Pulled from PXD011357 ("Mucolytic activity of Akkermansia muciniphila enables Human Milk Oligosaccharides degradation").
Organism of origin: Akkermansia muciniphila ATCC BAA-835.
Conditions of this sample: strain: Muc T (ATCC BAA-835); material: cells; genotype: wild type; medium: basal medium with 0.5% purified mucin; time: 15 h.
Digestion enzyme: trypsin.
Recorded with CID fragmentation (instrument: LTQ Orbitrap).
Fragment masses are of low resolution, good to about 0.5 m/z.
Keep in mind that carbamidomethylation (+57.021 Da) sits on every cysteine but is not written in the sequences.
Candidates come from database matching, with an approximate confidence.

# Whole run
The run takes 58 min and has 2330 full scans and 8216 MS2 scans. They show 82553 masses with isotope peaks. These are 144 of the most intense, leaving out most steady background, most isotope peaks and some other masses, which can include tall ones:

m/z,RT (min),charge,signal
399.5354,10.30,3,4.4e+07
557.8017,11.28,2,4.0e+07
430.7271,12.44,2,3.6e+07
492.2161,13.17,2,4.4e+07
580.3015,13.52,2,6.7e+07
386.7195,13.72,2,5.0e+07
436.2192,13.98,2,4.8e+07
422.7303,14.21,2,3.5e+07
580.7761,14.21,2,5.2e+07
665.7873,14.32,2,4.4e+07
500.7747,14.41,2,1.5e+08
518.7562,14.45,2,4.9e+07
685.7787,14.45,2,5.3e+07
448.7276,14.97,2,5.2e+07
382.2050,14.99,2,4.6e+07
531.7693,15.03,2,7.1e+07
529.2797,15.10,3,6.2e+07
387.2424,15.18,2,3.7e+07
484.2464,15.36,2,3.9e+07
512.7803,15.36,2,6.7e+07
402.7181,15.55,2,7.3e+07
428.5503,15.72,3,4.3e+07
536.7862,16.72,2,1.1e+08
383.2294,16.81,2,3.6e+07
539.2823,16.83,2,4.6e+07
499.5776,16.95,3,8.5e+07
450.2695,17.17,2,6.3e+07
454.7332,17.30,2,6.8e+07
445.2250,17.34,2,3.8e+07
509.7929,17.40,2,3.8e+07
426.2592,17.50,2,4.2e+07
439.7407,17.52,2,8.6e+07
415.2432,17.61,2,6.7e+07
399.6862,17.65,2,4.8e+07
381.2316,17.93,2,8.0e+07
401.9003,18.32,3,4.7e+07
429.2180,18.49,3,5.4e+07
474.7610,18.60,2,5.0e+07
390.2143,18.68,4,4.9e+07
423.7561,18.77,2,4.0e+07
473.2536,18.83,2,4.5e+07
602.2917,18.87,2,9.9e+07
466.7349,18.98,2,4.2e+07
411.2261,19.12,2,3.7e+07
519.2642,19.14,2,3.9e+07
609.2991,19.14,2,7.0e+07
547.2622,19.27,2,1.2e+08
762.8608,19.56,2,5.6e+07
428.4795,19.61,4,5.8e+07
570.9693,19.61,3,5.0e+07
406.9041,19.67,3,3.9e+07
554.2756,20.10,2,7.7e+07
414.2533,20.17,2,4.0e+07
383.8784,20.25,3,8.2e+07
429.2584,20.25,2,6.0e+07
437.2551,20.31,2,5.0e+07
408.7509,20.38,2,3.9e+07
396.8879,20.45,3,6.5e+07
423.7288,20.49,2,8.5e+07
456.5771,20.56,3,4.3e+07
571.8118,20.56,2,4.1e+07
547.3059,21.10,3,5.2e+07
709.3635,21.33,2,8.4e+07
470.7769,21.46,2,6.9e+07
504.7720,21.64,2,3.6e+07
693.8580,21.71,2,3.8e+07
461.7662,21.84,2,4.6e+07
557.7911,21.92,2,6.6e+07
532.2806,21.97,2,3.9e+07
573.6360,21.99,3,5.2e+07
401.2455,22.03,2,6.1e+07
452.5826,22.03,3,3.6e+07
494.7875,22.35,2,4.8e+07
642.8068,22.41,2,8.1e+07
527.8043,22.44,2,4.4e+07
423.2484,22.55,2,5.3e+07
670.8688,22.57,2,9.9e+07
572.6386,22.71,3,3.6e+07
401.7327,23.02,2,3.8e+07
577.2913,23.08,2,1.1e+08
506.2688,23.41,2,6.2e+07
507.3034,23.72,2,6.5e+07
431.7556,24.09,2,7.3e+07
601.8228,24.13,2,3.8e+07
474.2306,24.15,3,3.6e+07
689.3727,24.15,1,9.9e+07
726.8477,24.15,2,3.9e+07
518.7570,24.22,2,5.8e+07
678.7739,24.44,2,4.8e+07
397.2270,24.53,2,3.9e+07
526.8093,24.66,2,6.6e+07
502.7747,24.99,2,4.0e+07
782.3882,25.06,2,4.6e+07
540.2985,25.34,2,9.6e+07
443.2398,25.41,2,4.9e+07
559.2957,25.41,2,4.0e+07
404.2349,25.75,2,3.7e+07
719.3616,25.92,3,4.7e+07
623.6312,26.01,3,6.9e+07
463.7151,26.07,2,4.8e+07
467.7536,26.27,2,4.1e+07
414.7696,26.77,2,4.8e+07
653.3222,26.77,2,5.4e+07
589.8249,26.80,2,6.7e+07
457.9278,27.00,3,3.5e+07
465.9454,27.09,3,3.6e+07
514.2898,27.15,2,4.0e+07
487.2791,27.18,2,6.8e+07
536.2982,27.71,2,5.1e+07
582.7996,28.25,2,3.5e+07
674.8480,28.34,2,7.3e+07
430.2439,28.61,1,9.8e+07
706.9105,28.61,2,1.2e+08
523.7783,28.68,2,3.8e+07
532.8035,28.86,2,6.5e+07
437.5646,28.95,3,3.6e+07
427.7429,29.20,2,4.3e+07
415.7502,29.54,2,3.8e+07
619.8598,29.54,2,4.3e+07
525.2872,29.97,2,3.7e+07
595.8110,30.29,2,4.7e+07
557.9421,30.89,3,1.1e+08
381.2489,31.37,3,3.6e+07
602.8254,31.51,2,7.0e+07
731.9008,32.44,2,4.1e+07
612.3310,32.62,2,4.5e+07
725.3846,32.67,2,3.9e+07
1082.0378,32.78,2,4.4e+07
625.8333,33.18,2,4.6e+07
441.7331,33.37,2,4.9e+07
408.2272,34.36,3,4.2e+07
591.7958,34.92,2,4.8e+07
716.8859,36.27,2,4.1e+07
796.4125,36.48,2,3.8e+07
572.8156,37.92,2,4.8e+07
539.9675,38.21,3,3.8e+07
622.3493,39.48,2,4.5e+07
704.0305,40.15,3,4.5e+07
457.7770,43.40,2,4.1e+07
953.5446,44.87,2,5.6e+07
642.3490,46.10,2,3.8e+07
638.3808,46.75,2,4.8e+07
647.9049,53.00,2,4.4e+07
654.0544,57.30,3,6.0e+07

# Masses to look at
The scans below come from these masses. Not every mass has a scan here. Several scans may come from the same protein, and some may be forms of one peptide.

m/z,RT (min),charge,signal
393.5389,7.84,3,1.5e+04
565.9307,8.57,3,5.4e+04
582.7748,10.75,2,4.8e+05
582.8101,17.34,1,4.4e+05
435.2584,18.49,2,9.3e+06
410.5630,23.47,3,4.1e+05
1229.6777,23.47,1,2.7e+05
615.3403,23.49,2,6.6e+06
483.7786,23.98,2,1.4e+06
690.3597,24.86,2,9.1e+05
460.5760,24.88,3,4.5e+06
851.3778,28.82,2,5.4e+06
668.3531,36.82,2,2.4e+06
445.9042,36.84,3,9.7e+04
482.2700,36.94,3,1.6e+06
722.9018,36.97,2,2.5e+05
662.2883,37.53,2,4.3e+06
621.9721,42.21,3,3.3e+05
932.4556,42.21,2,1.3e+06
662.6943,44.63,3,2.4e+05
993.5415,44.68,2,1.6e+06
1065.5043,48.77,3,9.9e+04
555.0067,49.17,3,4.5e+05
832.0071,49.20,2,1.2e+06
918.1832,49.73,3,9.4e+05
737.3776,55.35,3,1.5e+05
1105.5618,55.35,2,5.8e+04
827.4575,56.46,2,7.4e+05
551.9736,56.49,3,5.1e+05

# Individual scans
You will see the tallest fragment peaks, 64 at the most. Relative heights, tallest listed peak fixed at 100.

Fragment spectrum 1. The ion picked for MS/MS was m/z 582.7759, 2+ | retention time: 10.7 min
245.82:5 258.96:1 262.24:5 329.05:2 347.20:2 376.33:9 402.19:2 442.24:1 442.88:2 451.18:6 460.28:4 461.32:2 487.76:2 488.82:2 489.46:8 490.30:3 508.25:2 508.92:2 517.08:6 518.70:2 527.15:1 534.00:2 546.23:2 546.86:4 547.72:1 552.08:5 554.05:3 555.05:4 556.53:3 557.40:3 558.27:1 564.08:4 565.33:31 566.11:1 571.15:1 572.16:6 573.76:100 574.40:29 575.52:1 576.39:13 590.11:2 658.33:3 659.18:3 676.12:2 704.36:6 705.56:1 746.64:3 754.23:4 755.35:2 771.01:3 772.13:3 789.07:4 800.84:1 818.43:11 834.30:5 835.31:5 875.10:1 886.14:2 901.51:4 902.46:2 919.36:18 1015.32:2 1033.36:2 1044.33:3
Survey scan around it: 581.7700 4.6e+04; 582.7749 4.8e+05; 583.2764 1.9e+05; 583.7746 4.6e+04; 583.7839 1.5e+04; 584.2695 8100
Proposed sequence: MNTNQSLNSR
Match confidence: near certain, 99%
Close rivals: -
Fragment ions: y2 = 262.24; b3-H2O = 329.05; y3 = 376.33; y8 2+ = 460.28; y4 = 489.46; y4 isotope = 490.30; b5-NH3 = 572.16; p-H2O 2+ = 573.76; y5 = 576.39; b6-H2O = 658.33; b6 = 676.12; y6 = 704.36; y6 isotope = 705.56; y7 = 818.43; y8-H2O = 901.51; y8 = 919.36

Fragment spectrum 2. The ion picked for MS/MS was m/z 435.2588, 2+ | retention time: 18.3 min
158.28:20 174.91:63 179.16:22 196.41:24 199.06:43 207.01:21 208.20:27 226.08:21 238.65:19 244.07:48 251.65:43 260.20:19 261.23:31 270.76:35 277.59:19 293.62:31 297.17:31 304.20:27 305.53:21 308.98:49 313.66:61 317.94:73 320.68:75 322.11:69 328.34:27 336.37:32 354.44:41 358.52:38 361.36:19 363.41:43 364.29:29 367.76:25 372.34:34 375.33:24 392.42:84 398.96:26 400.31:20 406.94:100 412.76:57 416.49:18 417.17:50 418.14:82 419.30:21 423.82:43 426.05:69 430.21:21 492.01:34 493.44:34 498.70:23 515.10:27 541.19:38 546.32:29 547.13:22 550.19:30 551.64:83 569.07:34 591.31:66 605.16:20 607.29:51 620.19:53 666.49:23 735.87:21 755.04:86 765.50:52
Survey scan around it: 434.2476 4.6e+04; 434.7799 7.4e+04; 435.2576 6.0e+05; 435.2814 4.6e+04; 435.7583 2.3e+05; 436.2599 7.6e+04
Proposed sequence: no reliable match

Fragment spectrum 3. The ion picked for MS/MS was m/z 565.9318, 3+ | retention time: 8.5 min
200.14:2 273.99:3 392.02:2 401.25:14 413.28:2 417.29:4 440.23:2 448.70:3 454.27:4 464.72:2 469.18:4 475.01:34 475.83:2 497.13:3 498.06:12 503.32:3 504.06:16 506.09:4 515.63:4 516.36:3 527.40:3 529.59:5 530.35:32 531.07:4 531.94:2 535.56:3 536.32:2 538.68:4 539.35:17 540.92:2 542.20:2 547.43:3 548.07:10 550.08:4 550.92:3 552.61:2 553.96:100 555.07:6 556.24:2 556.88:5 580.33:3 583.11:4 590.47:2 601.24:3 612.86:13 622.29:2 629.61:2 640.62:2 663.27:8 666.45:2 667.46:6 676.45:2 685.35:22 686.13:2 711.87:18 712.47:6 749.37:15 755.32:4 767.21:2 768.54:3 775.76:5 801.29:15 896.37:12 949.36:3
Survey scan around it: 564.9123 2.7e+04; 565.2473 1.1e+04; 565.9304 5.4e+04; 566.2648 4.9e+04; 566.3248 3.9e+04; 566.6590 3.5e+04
Proposed sequence: EGSPTM(ox)KPGQSYQNR
Match confidence: near certain, 99%
Close rivals: -
Fragment ions: b3 = 273.99; y3 = 417.29; b5-H2O = 454.27; y12 3+ or y8 2+ = 475.01; y13-H2O 3+ = 498.06; y13 3+ = 504.06; y9-H2O 2+ = 530.35; y9 2+ = 539.35; y4 = 580.33; b6-H2O = 601.24; y10 2+ = 612.86; y11 2+ = 663.27; y5 = 667.46; y12 2+ = 711.87; y13 2+ = 755.32; y8 = 949.36

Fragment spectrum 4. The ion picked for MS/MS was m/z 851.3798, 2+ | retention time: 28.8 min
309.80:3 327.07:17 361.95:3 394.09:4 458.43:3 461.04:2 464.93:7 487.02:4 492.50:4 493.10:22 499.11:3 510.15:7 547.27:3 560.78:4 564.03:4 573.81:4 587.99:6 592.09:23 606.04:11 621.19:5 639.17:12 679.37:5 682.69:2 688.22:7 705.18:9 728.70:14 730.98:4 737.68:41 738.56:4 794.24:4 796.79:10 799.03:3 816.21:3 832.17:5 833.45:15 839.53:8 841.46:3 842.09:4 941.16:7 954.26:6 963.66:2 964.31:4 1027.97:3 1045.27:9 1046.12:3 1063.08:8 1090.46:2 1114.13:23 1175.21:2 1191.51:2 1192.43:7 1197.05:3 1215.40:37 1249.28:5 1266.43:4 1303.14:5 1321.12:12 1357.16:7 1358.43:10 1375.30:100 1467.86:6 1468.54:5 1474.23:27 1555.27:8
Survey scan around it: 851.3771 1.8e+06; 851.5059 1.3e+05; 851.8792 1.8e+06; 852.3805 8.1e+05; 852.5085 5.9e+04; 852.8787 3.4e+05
Proposed sequence: NLVCTCDTVEEFSK
Match confidence: near certain, 99%
Close rivals: -
Fragment ions: b3 = 327.07; b4 = 487.02; y4-NH3 = 493.10; y4 = 510.15; b5 = 587.99; y5-H2O = 621.19; y5 = 639.17; y11 2+ = 688.22; y12-H2O 2+ = 728.70; b6-NH3 = 730.98; y12 2+ = 737.68; y13 2+ = 794.24; y8 = 954.26; b8 = 964.31; b9-H2O = 1045.27; b9 = 1063.08; y9 = 1114.13; b10-NH3 = 1175.21; b10 = 1192.43; y10 = 1215.40; b11 = 1321.12; y11-NH3 = 1358.43; y11 = 1375.30; b12 = 1468.54; y12 = 1474.23; b13 = 1555.27

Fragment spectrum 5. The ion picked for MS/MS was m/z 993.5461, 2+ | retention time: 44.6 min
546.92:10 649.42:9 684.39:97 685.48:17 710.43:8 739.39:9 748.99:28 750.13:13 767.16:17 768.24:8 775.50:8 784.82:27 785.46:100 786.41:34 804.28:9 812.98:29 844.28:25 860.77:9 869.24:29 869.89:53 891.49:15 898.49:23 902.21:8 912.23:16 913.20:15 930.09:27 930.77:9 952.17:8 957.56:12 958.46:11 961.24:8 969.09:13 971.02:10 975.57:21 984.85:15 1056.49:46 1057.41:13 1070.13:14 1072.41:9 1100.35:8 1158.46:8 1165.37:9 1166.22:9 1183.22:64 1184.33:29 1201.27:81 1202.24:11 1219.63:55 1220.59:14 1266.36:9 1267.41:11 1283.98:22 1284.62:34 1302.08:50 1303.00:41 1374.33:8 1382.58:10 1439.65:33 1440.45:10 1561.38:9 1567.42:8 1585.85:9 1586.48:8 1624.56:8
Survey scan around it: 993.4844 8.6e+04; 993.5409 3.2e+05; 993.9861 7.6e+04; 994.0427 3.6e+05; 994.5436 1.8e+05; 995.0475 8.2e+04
Proposed sequence: TFIGQGYYGTITPSVILR
Match confidence: very likely, 90%
Close rivals: -
Fragment ions: y6 = 684.39; y6 isotope = 685.48; a7 = 739.39; b7 = 767.16; b7 isotope = 768.24; y14-H2O 2+ = 775.50; y7 = 785.46; y7 isotope = 786.41; y15 2+ = 812.98; y16 2+ = 869.89; y8 = 898.49; a8 = 902.21; b8-H2O = 912.23; b8 = 930.09; y10 = 1056.49; y10 isotope = 1057.41; b11 = 1201.27; b11 isotope = 1202.24; y11 = 1219.63; y11 isotope = 1220.59; b12-H2O = 1284.62; y12 or b13-NH3 = 1382.58; y13 = 1439.65; y13 isotope = 1440.45; b15 = 1585.85; y15 = 1624.56

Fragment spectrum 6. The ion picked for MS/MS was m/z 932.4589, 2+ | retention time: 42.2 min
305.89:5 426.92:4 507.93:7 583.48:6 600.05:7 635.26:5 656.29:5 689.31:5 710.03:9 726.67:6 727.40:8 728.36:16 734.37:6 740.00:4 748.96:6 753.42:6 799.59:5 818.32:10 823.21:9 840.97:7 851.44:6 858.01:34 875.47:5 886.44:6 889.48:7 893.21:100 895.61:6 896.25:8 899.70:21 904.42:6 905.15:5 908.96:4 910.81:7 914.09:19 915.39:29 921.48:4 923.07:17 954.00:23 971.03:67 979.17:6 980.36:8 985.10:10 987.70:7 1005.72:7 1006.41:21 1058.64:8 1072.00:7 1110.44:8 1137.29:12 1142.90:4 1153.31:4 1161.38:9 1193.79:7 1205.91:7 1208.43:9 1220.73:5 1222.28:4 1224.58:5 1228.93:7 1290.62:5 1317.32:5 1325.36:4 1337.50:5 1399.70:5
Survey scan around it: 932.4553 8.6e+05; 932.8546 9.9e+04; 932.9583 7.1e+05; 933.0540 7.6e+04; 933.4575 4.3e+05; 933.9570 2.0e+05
Proposed sequence: DLALNEAMIPLGSCTMK
Match confidence: near certain, 99%
Close rivals: -
Fragment ions: b6 = 656.29; b7-NH3 = 710.03; b7 = 727.40; y15 2+ = 818.32; b8 = 858.01; y8 = 893.21; p-H2O 2+ = 923.07; b9 = 971.03; y9 = 1006.41; y10 = 1137.29; y11 = 1208.43; b13 = 1325.36; y12 = 1337.50

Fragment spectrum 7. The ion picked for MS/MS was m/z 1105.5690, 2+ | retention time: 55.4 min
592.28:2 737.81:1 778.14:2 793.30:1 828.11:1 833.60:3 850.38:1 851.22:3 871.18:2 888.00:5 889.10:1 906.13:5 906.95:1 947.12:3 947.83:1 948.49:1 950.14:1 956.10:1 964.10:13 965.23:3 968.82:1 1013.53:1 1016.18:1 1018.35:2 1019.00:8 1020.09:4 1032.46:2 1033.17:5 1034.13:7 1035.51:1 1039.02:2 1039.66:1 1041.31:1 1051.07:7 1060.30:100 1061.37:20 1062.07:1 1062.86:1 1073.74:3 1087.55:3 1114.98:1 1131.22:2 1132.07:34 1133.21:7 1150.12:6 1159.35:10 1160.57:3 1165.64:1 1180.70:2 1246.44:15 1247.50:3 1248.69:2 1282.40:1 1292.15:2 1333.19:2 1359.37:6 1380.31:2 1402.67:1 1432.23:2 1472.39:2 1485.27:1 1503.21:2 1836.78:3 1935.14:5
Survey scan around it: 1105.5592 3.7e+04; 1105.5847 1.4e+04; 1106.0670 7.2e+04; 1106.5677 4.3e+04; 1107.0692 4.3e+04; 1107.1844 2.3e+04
Proposed sequence: NFFDTLLLSVPGQADAM(ox)VQK
Match confidence: near certain, 99%
Close rivals: -
Fragment ions: y7 = 778.14; b7 = 851.22; y8 = 906.13; y8 isotope = 906.95; b8-NH3 = 947.12; b8 = 964.10; b8 isotope = 965.23; b9-H2O = 1033.17; b9-NH3 = 1034.13; y10 = 1060.30; y10 isotope = 1061.37; y11 = 1159.35; y12 = 1246.44; y13 = 1359.37; y14 = 1472.39; b17 = 1836.78

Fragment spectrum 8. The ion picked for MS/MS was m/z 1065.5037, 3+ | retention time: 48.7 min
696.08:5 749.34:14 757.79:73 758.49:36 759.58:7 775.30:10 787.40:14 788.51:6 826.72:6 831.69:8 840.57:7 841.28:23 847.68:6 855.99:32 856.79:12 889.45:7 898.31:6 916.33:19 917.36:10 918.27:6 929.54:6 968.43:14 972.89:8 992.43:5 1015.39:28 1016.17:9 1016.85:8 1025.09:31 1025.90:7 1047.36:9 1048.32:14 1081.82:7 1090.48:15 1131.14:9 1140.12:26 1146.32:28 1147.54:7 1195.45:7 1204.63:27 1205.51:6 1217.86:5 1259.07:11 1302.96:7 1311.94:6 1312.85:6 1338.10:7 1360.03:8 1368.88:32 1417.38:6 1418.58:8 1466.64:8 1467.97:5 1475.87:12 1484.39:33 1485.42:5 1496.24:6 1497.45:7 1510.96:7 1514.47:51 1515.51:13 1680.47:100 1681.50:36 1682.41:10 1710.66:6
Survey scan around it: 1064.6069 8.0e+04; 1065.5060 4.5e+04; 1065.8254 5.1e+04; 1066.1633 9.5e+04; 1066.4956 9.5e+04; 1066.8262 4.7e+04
Proposed sequence: LMDYGFHGPTMSFPVPGTLMVEPTESEPK
Match confidence: very likely, 90%
Close rivals: -
Fragment ions: y14-NH3 2+ or y14-H2O 2+ = 749.34; y14 2+ = 757.79; y7 = 787.40; y7 isotope = 788.51; b15-H2O 2+ = 831.69; b15 2+ = 841.28; y16 2+ = 855.99; b16 2+ = 889.45; y8-H2O = 898.31; y8 = 916.33; y8 isotope = 917.36; y17 2+ = 929.54; b18 2+ = 968.43; y18 2+ = 972.89; y9 = 1015.39; b19 2+ = 1025.09; b20 2+ = 1090.48; b21-H2O 2+ = 1131.14; b21 2+ = 1140.12; y10 = 1146.32; b22-H2O 2+ = 1195.45; b22 2+ = 1204.63; y13 = 1417.38; y27 2+ or b27 2+ = 1475.87; b13 = 1484.39; b13 isotope = 1485.42; y14 = 1514.47; y14 isotope = 1515.51; b15 = 1680.47; b15 isotope = 1681.50; y16 = 1710.66

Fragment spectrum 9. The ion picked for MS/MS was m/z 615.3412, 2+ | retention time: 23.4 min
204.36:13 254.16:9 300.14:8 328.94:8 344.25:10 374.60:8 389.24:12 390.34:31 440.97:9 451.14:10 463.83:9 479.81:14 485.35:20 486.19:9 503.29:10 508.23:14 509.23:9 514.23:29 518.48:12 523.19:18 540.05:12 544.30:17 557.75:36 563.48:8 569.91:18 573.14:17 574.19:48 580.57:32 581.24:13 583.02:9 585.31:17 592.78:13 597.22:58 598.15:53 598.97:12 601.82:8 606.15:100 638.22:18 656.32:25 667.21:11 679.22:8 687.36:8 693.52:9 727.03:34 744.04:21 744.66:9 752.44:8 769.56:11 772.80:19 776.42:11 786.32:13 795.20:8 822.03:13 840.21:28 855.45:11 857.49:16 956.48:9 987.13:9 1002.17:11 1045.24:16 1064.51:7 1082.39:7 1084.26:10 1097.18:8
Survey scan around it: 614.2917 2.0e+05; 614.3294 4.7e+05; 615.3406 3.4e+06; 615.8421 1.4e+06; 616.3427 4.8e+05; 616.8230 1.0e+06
Proposed sequence: ALTEAGIAIENK
Match confidence: near certain, 99%
Close rivals: -
Fragment ions: y6 2+ = 344.25; y10 2+ = 523.19; y5 = 574.19; p-H2O 2+ = 606.15; b7-H2O = 638.22; b7 = 656.32; y6 = 687.36; b8 = 727.03; y7 = 744.04; b9 = 840.21; y10 = 1045.24

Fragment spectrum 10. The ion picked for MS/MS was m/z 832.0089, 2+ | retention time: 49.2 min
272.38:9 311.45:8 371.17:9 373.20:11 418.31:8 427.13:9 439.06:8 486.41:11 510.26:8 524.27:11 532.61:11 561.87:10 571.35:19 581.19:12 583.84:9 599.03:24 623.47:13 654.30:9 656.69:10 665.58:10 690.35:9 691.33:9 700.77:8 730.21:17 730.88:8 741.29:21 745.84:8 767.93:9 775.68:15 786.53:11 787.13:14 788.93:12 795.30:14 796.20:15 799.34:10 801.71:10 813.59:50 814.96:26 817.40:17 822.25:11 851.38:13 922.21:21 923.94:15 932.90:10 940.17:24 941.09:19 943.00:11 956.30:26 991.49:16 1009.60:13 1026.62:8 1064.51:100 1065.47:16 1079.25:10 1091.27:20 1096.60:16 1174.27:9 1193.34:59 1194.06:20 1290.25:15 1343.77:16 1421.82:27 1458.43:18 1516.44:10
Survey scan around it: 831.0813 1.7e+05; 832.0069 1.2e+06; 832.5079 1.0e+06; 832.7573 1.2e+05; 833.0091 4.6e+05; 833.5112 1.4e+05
Proposed sequence: IQDIEPLISPAILIK
Match confidence: near certain, 99%
Close rivals: -
Fragment ions: y7 2+ = 371.17; y3 = 373.20; y10 2+ = 532.61; b5-H2O = 581.19; b5 = 599.03; y6 = 654.30; y7 = 741.29; b8 = 922.21; y10 = 1064.51; y10 isotope = 1065.47; y11 = 1193.34; y13 = 1421.82

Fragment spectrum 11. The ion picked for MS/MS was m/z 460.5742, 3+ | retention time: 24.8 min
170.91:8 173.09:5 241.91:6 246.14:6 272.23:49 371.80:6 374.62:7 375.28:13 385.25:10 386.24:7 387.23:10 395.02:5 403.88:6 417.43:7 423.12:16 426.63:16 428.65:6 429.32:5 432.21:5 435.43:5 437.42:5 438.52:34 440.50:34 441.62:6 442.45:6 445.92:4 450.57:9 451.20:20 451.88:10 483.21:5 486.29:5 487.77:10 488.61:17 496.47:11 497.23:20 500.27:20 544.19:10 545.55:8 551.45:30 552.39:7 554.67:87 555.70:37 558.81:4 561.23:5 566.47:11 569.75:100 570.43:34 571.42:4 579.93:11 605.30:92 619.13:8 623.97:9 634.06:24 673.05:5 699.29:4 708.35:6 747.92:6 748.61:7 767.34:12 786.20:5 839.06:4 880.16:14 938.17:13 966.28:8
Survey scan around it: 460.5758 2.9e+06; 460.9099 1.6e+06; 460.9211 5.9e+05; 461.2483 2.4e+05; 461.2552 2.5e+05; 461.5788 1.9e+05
Proposed sequence: GLVAHECILDPR
Match confidence: near certain, 99%
Close rivals: -
Fragment ions: b2 = 170.91; y2 = 272.23; b7-H2O 2+ = 375.28; y3 = 387.23; b8 2+ = 440.50; y7 2+ = 451.88; y4-NH3 = 483.21; b9 2+ = 497.23; y4 = 500.27; b10 2+ = 554.67; y10 2+ = 605.30; b7 = 767.34

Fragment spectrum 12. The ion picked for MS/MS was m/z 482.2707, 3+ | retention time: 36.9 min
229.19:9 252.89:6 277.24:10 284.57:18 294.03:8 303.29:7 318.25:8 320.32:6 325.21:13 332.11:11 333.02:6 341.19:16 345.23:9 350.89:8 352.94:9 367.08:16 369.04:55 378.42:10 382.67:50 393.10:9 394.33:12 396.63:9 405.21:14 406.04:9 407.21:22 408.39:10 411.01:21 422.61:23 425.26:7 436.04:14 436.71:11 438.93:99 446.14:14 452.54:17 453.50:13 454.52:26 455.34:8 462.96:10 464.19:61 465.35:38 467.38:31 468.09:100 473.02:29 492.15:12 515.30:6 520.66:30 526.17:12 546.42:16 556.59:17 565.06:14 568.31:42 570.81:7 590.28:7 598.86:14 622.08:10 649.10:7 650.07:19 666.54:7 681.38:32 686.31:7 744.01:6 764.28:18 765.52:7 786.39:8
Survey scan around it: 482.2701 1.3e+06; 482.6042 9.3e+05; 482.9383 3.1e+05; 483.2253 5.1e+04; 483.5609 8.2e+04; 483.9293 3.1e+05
Proposed sequence: LGHLFPVLYSGNK
Match confidence: near certain, 99%
Close rivals: -
Fragment ions: y3 = 318.25; y6 2+ = 341.19; b7 2+ = 382.67; y4 = 405.21; y5 or b5 = 568.31; b12 2+ = 650.07; y12 2+ = 666.54; y6 = 681.38

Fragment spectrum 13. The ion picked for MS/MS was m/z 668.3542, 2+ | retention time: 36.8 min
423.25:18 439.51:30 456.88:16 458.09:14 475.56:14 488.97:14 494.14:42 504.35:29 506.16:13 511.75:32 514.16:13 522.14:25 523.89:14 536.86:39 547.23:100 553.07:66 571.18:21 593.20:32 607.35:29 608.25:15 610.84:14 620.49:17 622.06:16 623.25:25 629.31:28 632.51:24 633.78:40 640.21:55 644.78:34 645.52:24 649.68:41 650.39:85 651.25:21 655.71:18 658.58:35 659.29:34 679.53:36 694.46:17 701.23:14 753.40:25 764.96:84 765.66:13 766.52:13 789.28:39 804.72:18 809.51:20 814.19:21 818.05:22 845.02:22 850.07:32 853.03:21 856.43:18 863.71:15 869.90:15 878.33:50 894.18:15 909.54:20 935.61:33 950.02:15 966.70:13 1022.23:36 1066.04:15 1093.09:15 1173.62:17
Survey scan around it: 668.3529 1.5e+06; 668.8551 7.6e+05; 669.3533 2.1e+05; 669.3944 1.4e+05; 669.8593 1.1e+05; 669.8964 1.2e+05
Proposed sequence: ELASGLSMPVGFK
Match confidence: near certain, 99%
Close rivals: -
Fragment ions: y8 2+ = 439.51; y10 2+ = 511.75; y5 = 547.23; b6 = 571.18; b7-H2O = 640.21; p-H2O 2+ = 659.29; b8 = 789.28; y8 = 878.33; y9 = 935.61; y10 = 1022.23

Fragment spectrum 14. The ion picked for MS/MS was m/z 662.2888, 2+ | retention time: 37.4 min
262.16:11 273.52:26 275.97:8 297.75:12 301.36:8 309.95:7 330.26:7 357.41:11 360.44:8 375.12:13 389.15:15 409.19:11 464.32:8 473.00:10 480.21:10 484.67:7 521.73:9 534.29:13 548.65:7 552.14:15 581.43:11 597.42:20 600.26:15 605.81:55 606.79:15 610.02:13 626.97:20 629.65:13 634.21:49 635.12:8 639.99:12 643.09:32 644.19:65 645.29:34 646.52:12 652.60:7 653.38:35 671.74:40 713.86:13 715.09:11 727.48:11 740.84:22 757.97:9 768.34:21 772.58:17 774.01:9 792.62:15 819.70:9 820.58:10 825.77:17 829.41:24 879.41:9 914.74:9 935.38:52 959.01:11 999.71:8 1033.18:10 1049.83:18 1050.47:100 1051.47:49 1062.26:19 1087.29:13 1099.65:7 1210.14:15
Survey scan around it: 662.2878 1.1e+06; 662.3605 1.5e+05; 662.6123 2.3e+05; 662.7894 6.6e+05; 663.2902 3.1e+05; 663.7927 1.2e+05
Proposed sequence: ICDYTDFFSR
Match confidence: near certain, 99%
Close rivals: -
Fragment ions: y2 = 262.16; b3 = 389.15; y3 = 409.19; b4-H2O = 534.29; b4 = 552.14; y9 2+ = 605.81; p-H2O 2+ = 653.38; b6 = 768.34; y6 = 772.58; y7 = 935.38; y8 = 1050.47; y8 isotope = 1051.47; b8 = 1062.26

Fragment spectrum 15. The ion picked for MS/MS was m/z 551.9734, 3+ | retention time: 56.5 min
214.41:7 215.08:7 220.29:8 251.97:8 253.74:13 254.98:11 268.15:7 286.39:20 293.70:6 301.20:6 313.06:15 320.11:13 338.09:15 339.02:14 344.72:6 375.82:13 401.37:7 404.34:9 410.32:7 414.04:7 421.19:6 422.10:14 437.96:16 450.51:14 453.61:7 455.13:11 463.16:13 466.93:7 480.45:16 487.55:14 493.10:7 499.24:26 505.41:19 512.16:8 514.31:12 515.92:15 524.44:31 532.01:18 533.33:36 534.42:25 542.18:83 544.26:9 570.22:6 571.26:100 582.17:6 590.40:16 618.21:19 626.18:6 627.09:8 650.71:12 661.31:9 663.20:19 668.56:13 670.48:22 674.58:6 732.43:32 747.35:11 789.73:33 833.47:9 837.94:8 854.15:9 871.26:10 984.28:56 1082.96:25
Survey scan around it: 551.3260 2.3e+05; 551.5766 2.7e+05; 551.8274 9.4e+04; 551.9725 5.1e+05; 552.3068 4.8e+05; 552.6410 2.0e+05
Proposed sequence: TLDELIADIVPADIR
Match confidence: very likely, 90%
Close rivals: -
Fragment ions: b2 = 215.08; y5 2+ = 286.39; b9 2+ = 493.10; y10 2+ or b10 2+ = 542.18; y5 = 571.26; y12 2+ = 663.20; y6 = 670.48; b8 = 871.26

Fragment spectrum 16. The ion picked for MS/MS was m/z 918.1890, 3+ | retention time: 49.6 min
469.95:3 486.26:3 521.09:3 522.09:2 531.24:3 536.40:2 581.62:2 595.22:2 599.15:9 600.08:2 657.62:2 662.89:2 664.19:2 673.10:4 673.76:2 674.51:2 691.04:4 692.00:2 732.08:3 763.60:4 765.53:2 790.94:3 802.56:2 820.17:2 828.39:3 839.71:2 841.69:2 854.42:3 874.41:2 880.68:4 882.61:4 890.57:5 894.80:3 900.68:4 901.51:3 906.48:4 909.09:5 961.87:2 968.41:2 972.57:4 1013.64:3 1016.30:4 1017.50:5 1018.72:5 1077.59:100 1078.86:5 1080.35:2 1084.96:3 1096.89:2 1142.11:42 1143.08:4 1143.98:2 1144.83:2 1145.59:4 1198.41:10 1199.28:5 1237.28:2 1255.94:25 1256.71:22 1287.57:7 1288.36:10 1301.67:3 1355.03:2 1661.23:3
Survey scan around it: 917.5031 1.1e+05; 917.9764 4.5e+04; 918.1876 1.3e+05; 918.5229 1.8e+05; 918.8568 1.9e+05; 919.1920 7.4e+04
Proposed sequence: IQDIEPLISPAILIKDYPATTEIAK
Match confidence: very likely, 90%
Close rivals: -
Fragment ions: b5 = 599.15; b5 isotope = 600.08; y13 2+ = 732.08; y18 2+ = 972.57; y20 2+ = 1077.59; y21 2+ = 1142.11; y22 2+ = 1198.41; y23 2+ = 1255.94

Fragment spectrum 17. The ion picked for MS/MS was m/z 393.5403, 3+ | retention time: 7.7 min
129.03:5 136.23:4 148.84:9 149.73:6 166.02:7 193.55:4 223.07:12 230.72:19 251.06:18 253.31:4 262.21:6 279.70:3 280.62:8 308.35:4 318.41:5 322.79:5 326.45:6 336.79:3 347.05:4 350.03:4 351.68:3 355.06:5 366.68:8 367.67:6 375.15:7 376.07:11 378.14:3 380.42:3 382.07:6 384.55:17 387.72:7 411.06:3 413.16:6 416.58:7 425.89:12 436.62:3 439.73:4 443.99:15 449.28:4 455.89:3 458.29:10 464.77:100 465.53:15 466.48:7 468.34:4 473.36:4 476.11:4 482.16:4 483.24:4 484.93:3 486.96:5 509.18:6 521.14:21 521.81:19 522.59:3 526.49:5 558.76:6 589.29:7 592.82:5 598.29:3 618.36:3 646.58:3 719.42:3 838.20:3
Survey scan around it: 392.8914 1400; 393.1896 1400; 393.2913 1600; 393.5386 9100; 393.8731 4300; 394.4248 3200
Proposed sequence: HIGPQGEERR
Match confidence: near certain, 99%
Close rivals: -
Fragment ions: a2 = 223.07; y3 2+ = 230.72; b2 = 251.06; y8 2+ = 464.77; y9 2+ = 521.14; y4 = 589.29; b7 = 719.42

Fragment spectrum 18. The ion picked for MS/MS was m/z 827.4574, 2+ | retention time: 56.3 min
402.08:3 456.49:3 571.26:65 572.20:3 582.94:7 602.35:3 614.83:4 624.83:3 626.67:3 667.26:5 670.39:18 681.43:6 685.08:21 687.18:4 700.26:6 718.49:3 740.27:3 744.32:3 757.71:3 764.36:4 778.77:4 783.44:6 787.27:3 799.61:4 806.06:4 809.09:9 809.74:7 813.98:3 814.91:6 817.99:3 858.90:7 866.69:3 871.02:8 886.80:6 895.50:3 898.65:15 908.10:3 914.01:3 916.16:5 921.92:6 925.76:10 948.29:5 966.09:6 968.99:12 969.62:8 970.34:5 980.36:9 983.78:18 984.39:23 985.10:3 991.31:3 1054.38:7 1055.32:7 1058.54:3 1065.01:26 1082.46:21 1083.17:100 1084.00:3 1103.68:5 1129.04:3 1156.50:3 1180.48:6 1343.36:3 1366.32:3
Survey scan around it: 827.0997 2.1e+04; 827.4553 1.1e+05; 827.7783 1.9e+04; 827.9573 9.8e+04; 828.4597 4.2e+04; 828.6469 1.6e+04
Proposed sequence: TLDELIADIVPADIR
Match confidence: near certain, 99%
Close rivals: -
Fragment ions: y5 = 571.26; b6-H2O = 667.26; y6 = 670.39; b6 = 685.08; y7 = 783.44; y8 = 898.65; b9 = 984.39; y10 = 1082.46; b10 = 1083.17; b10 isotope = 1084.00; b11 = 1180.48

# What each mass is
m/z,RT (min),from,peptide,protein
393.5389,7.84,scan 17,HIGPQGEERR,gcvP
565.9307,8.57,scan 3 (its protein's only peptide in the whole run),EGSPTM(ox)KPGQSYQNR,glaA (rests on one peptide)
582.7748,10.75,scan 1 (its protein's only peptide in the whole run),MNTNQSLNSR,Acyltransferase 3 (B2UPA4) (rests on one peptide)
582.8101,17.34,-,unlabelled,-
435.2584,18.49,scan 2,unlabelled,-
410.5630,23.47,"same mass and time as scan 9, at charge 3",ALTEAGIAIENK,gcvP
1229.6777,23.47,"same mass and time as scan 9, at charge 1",ALTEAGIAIENK,gcvP
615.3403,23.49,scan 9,ALTEAGIAIENK,gcvP
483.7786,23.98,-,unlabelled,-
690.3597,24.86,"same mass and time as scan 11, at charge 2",GLVAHECILDPR,gcvP
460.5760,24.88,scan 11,GLVAHECILDPR,gcvP
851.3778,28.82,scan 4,NLVCTCDTVEEFSK,gcvP
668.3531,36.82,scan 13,ELASGLSMPVGFK,Phospho-2-dehydro-3-deoxyheptonate aldolase (B2UQ45)
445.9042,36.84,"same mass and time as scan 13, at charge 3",ELASGLSMPVGFK,Phospho-2-dehydro-3-deoxyheptonate aldolase (B2UQ45)
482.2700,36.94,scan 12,LGHLFPVLYSGNK,gcvP
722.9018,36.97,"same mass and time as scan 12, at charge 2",LGHLFPVLYSGNK,gcvP
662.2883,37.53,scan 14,ICDYTDFFSR,gcvP
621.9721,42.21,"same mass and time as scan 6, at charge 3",DLALNEAMIPLGSCTMK,gcvP
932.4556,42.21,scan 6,DLALNEAMIPLGSCTMK,gcvP
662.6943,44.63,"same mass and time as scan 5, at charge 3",TFIGQGYYGTITPSVILR,gcvP
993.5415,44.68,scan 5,TFIGQGYYGTITPSVILR,gcvP
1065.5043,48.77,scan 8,LMDYGFHGPTMSFPVPGTLMVEPTESEPK,gcvP
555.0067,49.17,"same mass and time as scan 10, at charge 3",IQDIEPLISPAILIK,Phospho-2-dehydro-3-deoxyheptonate aldolase (B2UQ45)
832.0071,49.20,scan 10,IQDIEPLISPAILIK,Phospho-2-dehydro-3-deoxyheptonate aldolase (B2UQ45)
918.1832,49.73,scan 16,IQDIEPLISPAILIKDYPATTEIAK,Phospho-2-dehydro-3-deoxyheptonate aldolase (B2UQ45)
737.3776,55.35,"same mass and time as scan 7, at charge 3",NFFDTLLLSVPGQADAM(ox)VQK,gcvP
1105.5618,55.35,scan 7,NFFDTLLLSVPGQADAM(ox)VQK,gcvP
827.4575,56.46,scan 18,TLDELIADIVPADIR,gcvP
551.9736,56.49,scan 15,TLDELIADIVPADIR,gcvP

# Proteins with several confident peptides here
- Scans 4, 5, 6, 7, 8, 9, 11, 12, 14, 15, 17 and 18: 11 peptides of Glycine dehydrogenase (decarboxylating) (gcvP, B2UNH4). These scans cover residues 11-20, 30-44, 76-93, 220-229, 368-399, 487-503, 779-803, 820-848 and 931-944 of its 948 residues.
- Scans 10, 13 and 16: 3 peptides of Phospho-2-dehydro-3-deoxyheptonate aldolase (Amuc_0744, B2UQ45). These scans cover residues 11-35 and 175-187 of its 355 residues.